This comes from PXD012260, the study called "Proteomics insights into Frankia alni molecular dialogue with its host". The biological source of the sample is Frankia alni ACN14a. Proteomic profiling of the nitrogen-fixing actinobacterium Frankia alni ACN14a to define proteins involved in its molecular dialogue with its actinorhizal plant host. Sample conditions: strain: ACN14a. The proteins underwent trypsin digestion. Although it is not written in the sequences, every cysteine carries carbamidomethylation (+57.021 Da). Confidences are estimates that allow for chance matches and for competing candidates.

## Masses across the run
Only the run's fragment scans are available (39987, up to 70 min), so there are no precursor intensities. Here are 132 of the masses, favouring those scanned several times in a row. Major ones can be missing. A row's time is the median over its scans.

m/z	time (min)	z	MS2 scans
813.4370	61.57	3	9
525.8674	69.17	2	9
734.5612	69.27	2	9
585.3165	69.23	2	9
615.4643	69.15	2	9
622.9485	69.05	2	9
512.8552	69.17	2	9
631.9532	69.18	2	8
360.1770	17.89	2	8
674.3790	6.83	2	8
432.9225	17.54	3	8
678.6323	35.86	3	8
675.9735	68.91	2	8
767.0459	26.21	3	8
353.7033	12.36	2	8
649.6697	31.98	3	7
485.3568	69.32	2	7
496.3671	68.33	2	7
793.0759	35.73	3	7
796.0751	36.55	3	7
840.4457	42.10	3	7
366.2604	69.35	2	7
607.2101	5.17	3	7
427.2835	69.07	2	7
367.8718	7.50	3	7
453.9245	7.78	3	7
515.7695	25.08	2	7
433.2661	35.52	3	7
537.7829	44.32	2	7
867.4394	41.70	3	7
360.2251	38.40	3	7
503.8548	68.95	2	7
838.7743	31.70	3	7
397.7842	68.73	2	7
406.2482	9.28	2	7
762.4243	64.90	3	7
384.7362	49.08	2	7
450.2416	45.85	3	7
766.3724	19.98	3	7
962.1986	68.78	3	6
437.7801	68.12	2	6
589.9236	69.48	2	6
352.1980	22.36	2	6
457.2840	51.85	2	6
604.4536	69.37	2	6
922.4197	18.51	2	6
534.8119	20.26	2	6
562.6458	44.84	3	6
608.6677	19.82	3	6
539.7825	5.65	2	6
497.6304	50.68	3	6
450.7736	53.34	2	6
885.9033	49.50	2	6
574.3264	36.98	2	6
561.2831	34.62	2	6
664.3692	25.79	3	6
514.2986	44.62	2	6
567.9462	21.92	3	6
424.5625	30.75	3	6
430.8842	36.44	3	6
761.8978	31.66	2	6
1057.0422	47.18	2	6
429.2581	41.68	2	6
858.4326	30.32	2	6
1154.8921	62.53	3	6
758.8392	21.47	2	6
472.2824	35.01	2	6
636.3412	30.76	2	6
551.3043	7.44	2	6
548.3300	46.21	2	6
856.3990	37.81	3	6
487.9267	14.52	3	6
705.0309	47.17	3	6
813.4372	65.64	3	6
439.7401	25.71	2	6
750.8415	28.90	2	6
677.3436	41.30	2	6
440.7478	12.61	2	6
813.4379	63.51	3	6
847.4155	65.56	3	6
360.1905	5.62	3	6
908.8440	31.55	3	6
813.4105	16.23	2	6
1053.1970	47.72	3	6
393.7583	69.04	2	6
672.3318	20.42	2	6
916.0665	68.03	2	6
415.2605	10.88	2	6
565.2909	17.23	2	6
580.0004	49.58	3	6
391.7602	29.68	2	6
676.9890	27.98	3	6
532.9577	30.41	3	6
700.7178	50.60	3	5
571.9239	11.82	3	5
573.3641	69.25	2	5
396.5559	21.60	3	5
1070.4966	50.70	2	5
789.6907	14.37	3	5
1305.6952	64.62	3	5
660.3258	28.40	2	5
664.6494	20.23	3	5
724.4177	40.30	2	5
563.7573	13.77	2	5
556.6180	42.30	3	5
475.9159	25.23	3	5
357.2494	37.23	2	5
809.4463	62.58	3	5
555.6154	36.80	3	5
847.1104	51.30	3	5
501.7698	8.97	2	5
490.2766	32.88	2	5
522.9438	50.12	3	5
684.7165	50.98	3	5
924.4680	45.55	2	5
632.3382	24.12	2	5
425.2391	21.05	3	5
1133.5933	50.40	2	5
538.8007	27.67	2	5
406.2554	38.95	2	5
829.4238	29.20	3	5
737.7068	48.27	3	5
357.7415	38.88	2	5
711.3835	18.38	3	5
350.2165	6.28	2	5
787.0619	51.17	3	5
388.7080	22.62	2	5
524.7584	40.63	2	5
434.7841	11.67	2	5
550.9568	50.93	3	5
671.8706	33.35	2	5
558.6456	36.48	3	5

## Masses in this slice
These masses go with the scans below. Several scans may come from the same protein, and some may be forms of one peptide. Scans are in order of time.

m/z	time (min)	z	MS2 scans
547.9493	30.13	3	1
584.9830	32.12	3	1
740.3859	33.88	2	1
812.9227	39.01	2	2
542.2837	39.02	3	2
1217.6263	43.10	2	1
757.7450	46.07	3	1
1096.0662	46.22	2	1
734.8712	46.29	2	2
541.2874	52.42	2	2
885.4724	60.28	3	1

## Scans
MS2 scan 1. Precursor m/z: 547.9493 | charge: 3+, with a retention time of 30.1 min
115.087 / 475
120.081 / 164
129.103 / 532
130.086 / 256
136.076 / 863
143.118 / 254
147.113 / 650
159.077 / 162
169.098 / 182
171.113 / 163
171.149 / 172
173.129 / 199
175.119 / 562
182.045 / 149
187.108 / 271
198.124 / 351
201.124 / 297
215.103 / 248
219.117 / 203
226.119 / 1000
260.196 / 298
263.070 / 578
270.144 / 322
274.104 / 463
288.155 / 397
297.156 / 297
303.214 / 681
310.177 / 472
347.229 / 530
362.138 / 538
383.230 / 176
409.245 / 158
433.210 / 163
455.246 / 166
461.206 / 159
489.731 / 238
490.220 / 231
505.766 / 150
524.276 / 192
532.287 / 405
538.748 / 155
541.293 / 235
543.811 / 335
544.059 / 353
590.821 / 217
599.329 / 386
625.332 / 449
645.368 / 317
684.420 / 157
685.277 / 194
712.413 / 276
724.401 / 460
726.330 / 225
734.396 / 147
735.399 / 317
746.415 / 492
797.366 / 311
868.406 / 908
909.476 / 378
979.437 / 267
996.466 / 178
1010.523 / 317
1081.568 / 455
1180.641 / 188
Ion assignments: 136.076 = Y immonium, 303.214 = y2, 175.119 = y1, 362.138 = b3, 746.415 = y6, 1081.568 = y9, 532.287 = y4, 909.476 = y7, 645.368 = y5, 1010.523 = y8, 187.108 = a2, 215.103 = b2, 541.293 = y9²⁺, 590.821 = y10²⁺, 1180.641 = y10, 996.466 = b9, 455.246 = y7²⁺, 433.210 = a4, 461.206 = b4, 505.766 = y8²⁺
Best hit: VDM(+15.99)VVATYTINDKR at M+1
Reliability: almost certain
Close rivals: none found

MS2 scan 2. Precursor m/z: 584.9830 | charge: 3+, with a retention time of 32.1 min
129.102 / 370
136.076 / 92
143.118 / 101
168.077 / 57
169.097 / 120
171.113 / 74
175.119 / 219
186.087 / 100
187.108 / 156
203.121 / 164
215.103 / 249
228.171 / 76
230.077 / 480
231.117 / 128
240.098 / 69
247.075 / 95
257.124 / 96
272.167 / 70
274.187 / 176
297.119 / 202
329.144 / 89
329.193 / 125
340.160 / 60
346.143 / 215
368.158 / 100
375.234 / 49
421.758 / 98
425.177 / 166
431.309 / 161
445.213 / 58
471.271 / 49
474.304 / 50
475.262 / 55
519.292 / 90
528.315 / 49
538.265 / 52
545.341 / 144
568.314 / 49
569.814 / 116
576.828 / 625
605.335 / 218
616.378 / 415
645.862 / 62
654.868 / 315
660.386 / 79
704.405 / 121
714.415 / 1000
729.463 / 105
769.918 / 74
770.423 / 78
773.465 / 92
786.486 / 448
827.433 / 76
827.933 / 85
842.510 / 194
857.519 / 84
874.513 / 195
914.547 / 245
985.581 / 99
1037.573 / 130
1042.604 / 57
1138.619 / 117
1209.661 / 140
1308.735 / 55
Ion assignments: 129.102 = y1-H2O, 654.868 = y11²⁺, 215.103 = b2, 605.335 = y10²⁺, 346.143 = b3, 874.513 = y7, 431.309 = y3, 187.108 = a2, 1209.661 = y10, 1037.573 = y8, 704.405 = y12²⁺, 1138.619 = y9, 569.814 = y9²⁺, 136.076 = Y immonium, 773.465 = y6, 519.292 = y8²⁺, 827.933 = y14²⁺ M+1, 660.386 = y5, 770.423 = y13²⁺ M+1, 827.433 = y14²⁺, 769.918 = y13²⁺, 645.862 = y11-H2O²⁺, 445.213 = b4, 1308.735 = y11
Best hit: VDMVVATYTINDKRK
Reliability: almost certain
Close rivals: none found

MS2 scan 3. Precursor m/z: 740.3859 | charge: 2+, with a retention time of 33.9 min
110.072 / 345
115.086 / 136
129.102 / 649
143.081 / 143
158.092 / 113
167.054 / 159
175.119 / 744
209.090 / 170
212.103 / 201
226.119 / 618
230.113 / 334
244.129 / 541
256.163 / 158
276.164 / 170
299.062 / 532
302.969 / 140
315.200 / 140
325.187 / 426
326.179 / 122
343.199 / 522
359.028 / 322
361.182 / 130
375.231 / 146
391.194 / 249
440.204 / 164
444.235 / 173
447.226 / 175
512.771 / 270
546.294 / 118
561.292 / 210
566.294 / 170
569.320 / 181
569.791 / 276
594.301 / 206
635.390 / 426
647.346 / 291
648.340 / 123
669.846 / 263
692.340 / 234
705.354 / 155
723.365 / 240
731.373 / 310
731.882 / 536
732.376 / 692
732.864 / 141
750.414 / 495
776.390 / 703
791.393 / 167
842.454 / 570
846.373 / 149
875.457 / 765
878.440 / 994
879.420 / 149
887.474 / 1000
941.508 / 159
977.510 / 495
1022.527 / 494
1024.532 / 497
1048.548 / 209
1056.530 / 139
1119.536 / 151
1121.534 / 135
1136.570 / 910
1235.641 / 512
Ion assignments: 1136.570 = y10, 875.457 = y8, 175.119 = y1, 776.390 = y7, 226.119 = b2-H2O, 244.129 = b2, 343.199 = b3, 1235.641 = y11, 1022.527 = y9, 325.187 = b3-H2O, 731.373 = precursor-NH3²⁺, 647.346 = y6, 447.226 = y4, 1119.536 = y10-NH3, 315.200 = a3, 546.294 = y5, 158.092 = y1-NH3
Best hit: DKVNFVETVSANR at M+1
Reliability: almost certain
Close rivals: none found

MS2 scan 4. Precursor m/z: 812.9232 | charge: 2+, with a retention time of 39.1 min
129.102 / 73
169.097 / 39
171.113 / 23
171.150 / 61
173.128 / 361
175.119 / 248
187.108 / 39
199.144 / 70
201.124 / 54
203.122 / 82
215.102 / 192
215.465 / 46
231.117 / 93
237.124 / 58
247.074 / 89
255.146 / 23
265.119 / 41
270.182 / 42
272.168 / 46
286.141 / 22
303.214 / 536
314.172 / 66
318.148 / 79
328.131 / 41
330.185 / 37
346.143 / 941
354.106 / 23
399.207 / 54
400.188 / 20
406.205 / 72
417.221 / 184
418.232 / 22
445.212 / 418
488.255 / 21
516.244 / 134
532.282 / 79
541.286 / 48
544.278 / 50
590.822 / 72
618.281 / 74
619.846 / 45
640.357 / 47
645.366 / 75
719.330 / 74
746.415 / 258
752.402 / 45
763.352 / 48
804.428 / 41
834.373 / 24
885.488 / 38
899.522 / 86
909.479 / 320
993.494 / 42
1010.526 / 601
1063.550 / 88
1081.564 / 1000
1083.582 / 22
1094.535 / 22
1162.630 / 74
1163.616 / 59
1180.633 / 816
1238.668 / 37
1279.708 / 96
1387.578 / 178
Compared with scan 2, the neutral mass is about 128.10 Da lighter. Recurring here: that scan's b2, b3 and b4. Shifted by that mass: scan 2's y3 to 303.214 (y2 here), y5 to 532.282 (y4 here), y6 to 645.366 (y5 here), y7 to 746.415 (y6 here), y8 to 909.479 (y7 here).
Ion assignments: 1081.564 = y9, 346.143 = b3, 1180.633 = y10, 1010.526 = y8, 303.214 = y2, 445.212 = b4, 909.479 = y7, 746.415 = y6, 175.119 = y1, 215.102 = b2, 1279.708 = y11, 231.117 = internal MV, 247.074 = internal DM, 1063.550 = y9-H2O, 203.122 = internal MV-CO, 318.148 = a3, 532.282 = y4, 645.366 = y5, 1162.630 = y10-H2O, 590.822 = y10²⁺, 199.144 = internal VV, 171.150 = internal VV-CO, 1163.616 = y10-NH3, 237.124 = internal TY-CO, 544.278 = b5, 541.286 = y9²⁺, 640.357 = y11²⁺, 993.494 = y8-NH3, 270.182 = internal VVA, 328.131 = b3-H2O, 265.119 = internal TY, 187.108 = a2, 330.185 = internal MVV, 171.113 = internal VA
Best hit: VDMVVATYTINDKR
Reliability: almost certain
Close rivals: none found

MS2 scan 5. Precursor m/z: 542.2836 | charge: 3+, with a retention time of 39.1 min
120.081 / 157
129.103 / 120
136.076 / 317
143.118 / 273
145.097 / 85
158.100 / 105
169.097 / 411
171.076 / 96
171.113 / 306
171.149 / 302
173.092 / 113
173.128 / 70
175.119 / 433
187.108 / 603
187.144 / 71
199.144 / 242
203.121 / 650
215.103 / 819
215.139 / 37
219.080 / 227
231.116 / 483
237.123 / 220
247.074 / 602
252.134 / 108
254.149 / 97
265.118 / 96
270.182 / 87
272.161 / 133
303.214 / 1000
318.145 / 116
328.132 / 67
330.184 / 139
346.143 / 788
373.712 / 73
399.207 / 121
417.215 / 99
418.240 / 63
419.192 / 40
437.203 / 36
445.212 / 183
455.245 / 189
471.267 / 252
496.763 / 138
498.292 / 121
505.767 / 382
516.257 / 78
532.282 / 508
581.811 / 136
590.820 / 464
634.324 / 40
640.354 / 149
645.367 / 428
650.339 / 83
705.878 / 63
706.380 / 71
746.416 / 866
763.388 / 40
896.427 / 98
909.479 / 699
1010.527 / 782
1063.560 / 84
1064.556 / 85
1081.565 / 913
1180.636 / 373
Same neutral mass as scan 4, at another charge and at about the same time. The peaks in common include scan 4's y5, y6, y7, y8, y9, y10, y10²⁺ and y11²⁺.
Ion assignments: 303.214 = y2, 1081.565 = y9, 746.416 = y6, 215.103 = b2, 346.143 = b3, 1010.527 = y8, 909.479 = y7, 203.121 = internal MV-CO, 187.108 = a2, 247.074 = internal DM, 532.282 = y4, 231.116 = internal MV, 590.820 = y10²⁺, 175.119 = y1, 645.367 = y5, 505.767 = y8²⁺, 1180.636 = y10, 136.076 = Y immonium, 171.113 = internal VA, 171.149 = internal VV-CO, 143.118 = internal VA-CO, 199.144 = internal VV, 219.080 = internal DM-CO, 237.123 = internal TY-CO, 455.245 = y7²⁺, 445.212 = b4, 640.354 = y11²⁺, 330.184 = internal MVV, 496.763 = y8-H2O²⁺, 581.811 = y10-H2O²⁺, 272.161 = internal VAT, 318.145 = a3, 173.092 = internal AT, 417.215 = a4, 254.149 = internal VAT-H2O, 265.118 = internal TY, 270.182 = internal VVA, 145.097 = internal AT-CO, 1064.556 = y9-H2O M+1, 1063.560 = y9-H2O, 373.712 = y6²⁺, 706.380 = y12²⁺ M+1, 187.144 = internal TI-CO, 328.132 = b3-H2O, 418.240 = y3, 705.878 = y12²⁺, 763.388 = y13²⁺, 215.139 = internal TI, 437.203 = internal ATYT
Best hit: VDMVVATYTINDKR
Reliability: almost certain
Close rivals: none found

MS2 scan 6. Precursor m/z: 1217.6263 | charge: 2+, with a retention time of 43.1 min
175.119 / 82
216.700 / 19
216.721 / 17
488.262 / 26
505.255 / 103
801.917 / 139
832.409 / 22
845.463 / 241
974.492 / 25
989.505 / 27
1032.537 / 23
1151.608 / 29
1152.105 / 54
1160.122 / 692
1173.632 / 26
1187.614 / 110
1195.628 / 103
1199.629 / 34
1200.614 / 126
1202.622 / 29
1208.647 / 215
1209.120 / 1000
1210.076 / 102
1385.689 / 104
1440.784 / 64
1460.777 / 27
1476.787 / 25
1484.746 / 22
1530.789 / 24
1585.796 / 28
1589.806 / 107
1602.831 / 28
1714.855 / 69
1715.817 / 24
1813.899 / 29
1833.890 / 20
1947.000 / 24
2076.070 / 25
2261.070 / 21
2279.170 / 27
Ion assignments: 1209.120 = precursor-NH3²⁺, 1160.122 = y20²⁺, 845.463 = y7, 801.917 = y14²⁺, 1589.806 = b14, 1385.689 = y12-NH3, 175.119 = y1, 1714.855 = y15-NH3, 1152.105 = y20-NH3²⁺ M+1, 1813.899 = y16-NH3, 1151.608 = y20-NH3²⁺, 1585.796 = y14-NH3, 1602.831 = y14, 989.505 = y17²⁺, 1460.777 = b13, 488.262 = y4, 974.492 = y8, 1947.000 = b17, 1032.537 = b9, 832.409 = b7, 1484.746 = y13-NH3, 1833.890 = b16
Best hit: DKVNFVETVSANREPFIQQGR
Reliability: highly likely
Close rivals: none found

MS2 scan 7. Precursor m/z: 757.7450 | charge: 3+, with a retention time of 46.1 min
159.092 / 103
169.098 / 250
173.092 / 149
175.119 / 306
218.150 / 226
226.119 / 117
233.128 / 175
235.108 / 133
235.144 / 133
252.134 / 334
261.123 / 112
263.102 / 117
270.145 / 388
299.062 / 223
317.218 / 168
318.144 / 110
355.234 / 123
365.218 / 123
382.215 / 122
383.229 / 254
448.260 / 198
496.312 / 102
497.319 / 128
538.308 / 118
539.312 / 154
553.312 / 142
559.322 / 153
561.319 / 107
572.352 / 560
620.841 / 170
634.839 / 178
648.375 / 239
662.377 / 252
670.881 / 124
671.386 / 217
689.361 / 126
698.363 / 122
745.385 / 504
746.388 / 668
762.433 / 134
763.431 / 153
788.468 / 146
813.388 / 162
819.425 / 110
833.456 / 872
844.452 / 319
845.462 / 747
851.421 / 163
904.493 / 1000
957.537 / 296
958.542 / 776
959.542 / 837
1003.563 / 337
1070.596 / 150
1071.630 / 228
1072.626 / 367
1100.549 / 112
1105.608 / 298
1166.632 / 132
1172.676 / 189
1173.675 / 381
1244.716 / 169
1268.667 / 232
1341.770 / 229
Ion assignments: 904.493 = y9, 833.456 = y8, 1003.563 = y10, 1105.608 = b10, 648.375 = y6, 1268.667 = b11, 218.150 = y2, 448.260 = y4, 634.839 = b11²⁺, 317.218 = y3, 788.468 = b7, 553.312 = b10²⁺, 1166.632 = y11, 226.119 = internal AGP, 318.144 = internal GPY
Best hit: KKVVDFAGPYYVAGQSIMVAK
Reliability: almost certain
Close rivals: none found
Probable second peptide in the scan: TAPATIIVGEGVVER (2+, m/z 756.43): 173.092 = b2, 175.119 = y1, 270.145 = b3, 559.322 = y5, 745.385 = y7, 844.452 = y8, 957.537 = y9

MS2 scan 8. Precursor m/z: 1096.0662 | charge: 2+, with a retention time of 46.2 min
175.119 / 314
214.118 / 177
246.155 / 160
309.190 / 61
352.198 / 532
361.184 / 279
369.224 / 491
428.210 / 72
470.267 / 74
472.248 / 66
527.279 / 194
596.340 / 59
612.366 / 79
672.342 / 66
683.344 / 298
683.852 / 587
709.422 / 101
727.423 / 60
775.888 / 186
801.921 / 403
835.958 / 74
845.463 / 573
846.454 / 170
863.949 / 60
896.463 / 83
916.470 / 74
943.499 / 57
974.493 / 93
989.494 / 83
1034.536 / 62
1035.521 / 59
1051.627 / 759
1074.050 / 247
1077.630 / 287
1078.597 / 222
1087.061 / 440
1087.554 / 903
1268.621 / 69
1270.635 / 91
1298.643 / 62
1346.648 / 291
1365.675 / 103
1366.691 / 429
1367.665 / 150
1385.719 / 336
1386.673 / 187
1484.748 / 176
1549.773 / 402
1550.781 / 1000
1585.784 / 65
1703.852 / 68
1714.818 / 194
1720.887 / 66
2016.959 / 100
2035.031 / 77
Against scan 6, this peptide measures about 243.12 Da lighter. Shared peaks include scan 6's y1, y7, y8, y14²⁺ and y17²⁺. Moved by the same mass: that scan's b17 to 1703.852 (b15 here).
Ion assignments: 1087.554 = precursor-NH3²⁺, 845.463 = y7, 1087.061 = precursor-H2O²⁺, 801.921 = y14²⁺, 1385.719 = y12-NH3, 175.119 = y1, 1346.648 = b12, 361.184 = b3, 1714.818 = y15-NH3, 214.118 = b2, 1484.748 = y13-NH3, 974.493 = y8, 989.494 = y17²⁺, 916.470 = b16²⁺, 1703.852 = b15, 672.342 = b6-H2O, 1585.784 = y14-NH3, 1298.643 = y11-NH3
Best hit: VNFVETVSANREPFIQQGR
Reliability: highly likely
Close rivals: none found

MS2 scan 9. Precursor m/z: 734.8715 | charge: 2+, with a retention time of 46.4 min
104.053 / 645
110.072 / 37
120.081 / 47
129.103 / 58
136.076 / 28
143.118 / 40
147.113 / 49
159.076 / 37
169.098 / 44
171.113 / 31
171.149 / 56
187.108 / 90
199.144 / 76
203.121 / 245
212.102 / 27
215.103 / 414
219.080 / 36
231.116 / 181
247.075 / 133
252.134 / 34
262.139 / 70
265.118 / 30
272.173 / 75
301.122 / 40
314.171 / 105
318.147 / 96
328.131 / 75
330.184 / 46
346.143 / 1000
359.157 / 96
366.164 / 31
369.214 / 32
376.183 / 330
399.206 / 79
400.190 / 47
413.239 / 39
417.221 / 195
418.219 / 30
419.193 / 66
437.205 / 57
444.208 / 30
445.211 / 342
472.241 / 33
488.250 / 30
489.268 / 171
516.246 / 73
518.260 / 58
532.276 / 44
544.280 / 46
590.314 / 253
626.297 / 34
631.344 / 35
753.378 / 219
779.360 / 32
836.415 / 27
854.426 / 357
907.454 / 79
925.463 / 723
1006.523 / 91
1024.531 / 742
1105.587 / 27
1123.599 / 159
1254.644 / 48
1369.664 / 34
Compared with scan 5, the neutral mass is about 156.10 Da lighter. Recurring here: that scan's b2, b3 and b4. Shifted by that mass: scan 5's y2 to 147.113 (y1 here), y3 to 262.139 (y2 here), y4 to 376.183 (y3 here), y5 to 489.268 (y4 here), y6 to 590.314 (y5 here).
Ion assignments: 346.143 = b3, 1024.531 = y9, 925.463 = y8, 104.053 = M immonium, 215.103 = b2, 854.426 = y7, 445.211 = b4, 376.183 = y3, 590.314 = y5, 203.121 = internal MV-CO, 753.378 = y6, 231.116 = internal MV, 489.268 = y4, 1123.599 = y10, 247.075 = internal DM, 359.157 = y3-NH3, 318.147 = a3, 1006.523 = y9-H2O, 187.108 = a2, 907.454 = y8-H2O, 199.144 = internal VV, 328.131 = b3-H2O, 262.139 = y2, 129.103 = y1-H2O, 437.205 = internal ATYT, 171.149 = internal VV-CO, 147.113 = y1, 1254.644 = y11, 544.280 = b5, 330.184 = internal MVV, 143.118 = internal VA-CO, 219.080 = internal DM-CO, 1369.664 = y12, 472.241 = y4-NH3, 171.113 = internal VA, 366.164 = internal TYT, 444.208 = internal TIND, 265.118 = internal TY, 136.076 = Y immonium, 836.415 = y7-H2O, 1105.587 = y10-H2O
Best hit: VDMVVATYTINDK
Reliability: almost certain
Close rivals: none found

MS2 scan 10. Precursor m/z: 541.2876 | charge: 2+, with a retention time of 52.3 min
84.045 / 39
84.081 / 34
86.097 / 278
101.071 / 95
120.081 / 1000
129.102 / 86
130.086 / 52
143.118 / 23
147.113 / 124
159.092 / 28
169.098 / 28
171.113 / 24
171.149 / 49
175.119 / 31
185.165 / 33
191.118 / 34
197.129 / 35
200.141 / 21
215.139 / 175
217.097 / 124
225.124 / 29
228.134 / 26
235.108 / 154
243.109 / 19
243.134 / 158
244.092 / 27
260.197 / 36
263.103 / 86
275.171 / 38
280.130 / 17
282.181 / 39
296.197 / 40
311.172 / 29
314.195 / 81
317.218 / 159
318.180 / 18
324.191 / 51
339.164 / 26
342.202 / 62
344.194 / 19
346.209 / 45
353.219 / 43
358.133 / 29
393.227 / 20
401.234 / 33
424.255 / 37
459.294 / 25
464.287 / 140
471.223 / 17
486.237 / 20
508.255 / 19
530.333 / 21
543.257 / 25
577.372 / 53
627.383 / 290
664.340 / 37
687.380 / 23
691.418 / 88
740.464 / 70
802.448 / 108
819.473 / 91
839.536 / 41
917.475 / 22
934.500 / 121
Ion assignments: 120.081 = F immonium, 86.097 = L/I immonium, 317.218 = y3, 235.108 = a2, 464.287 = y4, 147.113 = y1, 934.500 = y8, 802.448 = y7-NH3, 101.071 = Q immonium, 819.473 = y7, 691.418 = y6, 129.102 = y1-H2O, 263.103 = b2, 577.372 = y5, 130.086 = y1-NH3, 346.209 = y6²⁺, 84.045 = Q-NH3 immonium, 260.197 = y2, 84.081 = K-NH3 immonium, 358.133 = internal DQN, 244.092 = internal DQ, 228.134 = internal NL, 171.113 = internal GL, 143.118 = internal GL-CO, 917.475 = y8-NH3, 200.141 = internal NL-CO, 243.109 = internal QN, 318.180 = internal LFG, 471.223 = internal DQNL
Best hit: FDQNLFGLK
Reliability: almost certain
Close rivals: none found
Probable second peptide in the scan: ELVLPALAAGK (2+, m/z 541.33): 243.134 = b2, 275.171 = y3, 342.202 = b3, 459.294 = y5, 530.333 = y6, 627.383 = y7, 740.464 = y8, 839.536 = y9

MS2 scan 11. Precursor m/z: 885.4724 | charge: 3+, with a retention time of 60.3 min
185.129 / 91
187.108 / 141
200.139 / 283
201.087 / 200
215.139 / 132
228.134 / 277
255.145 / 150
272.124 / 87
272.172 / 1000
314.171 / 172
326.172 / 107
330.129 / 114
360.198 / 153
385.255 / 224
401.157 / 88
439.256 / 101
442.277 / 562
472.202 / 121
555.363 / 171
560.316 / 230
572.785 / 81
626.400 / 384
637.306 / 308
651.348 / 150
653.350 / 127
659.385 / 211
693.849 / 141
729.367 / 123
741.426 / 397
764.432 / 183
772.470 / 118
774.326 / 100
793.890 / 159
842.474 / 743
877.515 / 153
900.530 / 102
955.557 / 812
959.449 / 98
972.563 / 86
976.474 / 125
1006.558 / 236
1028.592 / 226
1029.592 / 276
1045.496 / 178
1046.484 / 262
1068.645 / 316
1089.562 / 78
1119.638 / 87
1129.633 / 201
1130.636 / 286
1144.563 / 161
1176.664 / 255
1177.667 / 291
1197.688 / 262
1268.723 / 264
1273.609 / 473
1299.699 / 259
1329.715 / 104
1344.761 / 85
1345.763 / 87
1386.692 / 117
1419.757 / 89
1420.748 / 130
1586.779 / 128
Ion assignments: 272.172 = y2, 955.557 = y9, 842.474 = y8, 442.277 = y4, 1273.609 = b12, 741.426 = y7, 626.400 = y6, 1068.645 = y10, 637.306 = b12²⁺, 200.139 = a2, 228.134 = b2, 1268.723 = y12, 1197.688 = y11, 385.255 = y3, 201.087 = internal AE, 1045.496 = b10, 314.171 = internal EIA, 555.363 = y5, 1144.563 = b11, 793.890 = b15²⁺, 255.145 = y2-NH3, 693.849 = b13²⁺, 215.139 = internal IT, 1586.779 = b15, 729.367 = b14²⁺, 1386.692 = b13, 185.129 = internal IA, 572.785 = b11²⁺
Best hit: NLSGKPEGFDVEIAEIITDALGIPR
Reliability: almost certain
Close rivals: none found

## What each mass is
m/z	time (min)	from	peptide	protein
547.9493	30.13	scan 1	VDM(+15.99)VVATYTINDKR at M+1	Glutamate binding protein of ABC transporter system (Q0RDX0)
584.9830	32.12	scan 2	VDMVVATYTINDKRK	Glutamate binding protein of ABC transporter system (Q0RDX0)
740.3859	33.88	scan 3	DKVNFVETVSANR at M+1	Glutamate binding protein of ABC transporter system (Q0RDX0)
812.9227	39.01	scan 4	VDMVVATYTINDKR	Glutamate binding protein of ABC transporter system (Q0RDX0)
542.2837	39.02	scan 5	VDMVVATYTINDKR	Glutamate binding protein of ABC transporter system (Q0RDX0)
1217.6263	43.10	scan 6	DKVNFVETVSANREPFIQQGR	Glutamate binding protein of ABC transporter system (Q0RDX0)
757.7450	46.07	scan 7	KKVVDFAGPYYVAGQSIMVAK	Glutamate binding protein of ABC transporter system (Q0RDX0)
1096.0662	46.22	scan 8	VNFVETVSANREPFIQQGR	Glutamate binding protein of ABC transporter system (Q0RDX0)
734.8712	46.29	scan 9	VDMVVATYTINDK	Glutamate binding protein of ABC transporter system (Q0RDX0)
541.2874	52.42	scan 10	FDQNLFGLK	Glutamate binding protein of ABC transporter system (Q0RDX0)
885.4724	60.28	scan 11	NLSGKPEGFDVEIAEIITDALGIPR	Glutamate binding protein of ABC transporter system (Q0RDX0)

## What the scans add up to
- Scans 1, 2, 3, 4, 5, 6, 7, 8, 9, 10 and 11: 9 peptides of Glutamate binding protein of ABC transporter system (FRAAL5714, Q0RDX0). These scans cover residues 99-188 of its 330 residues.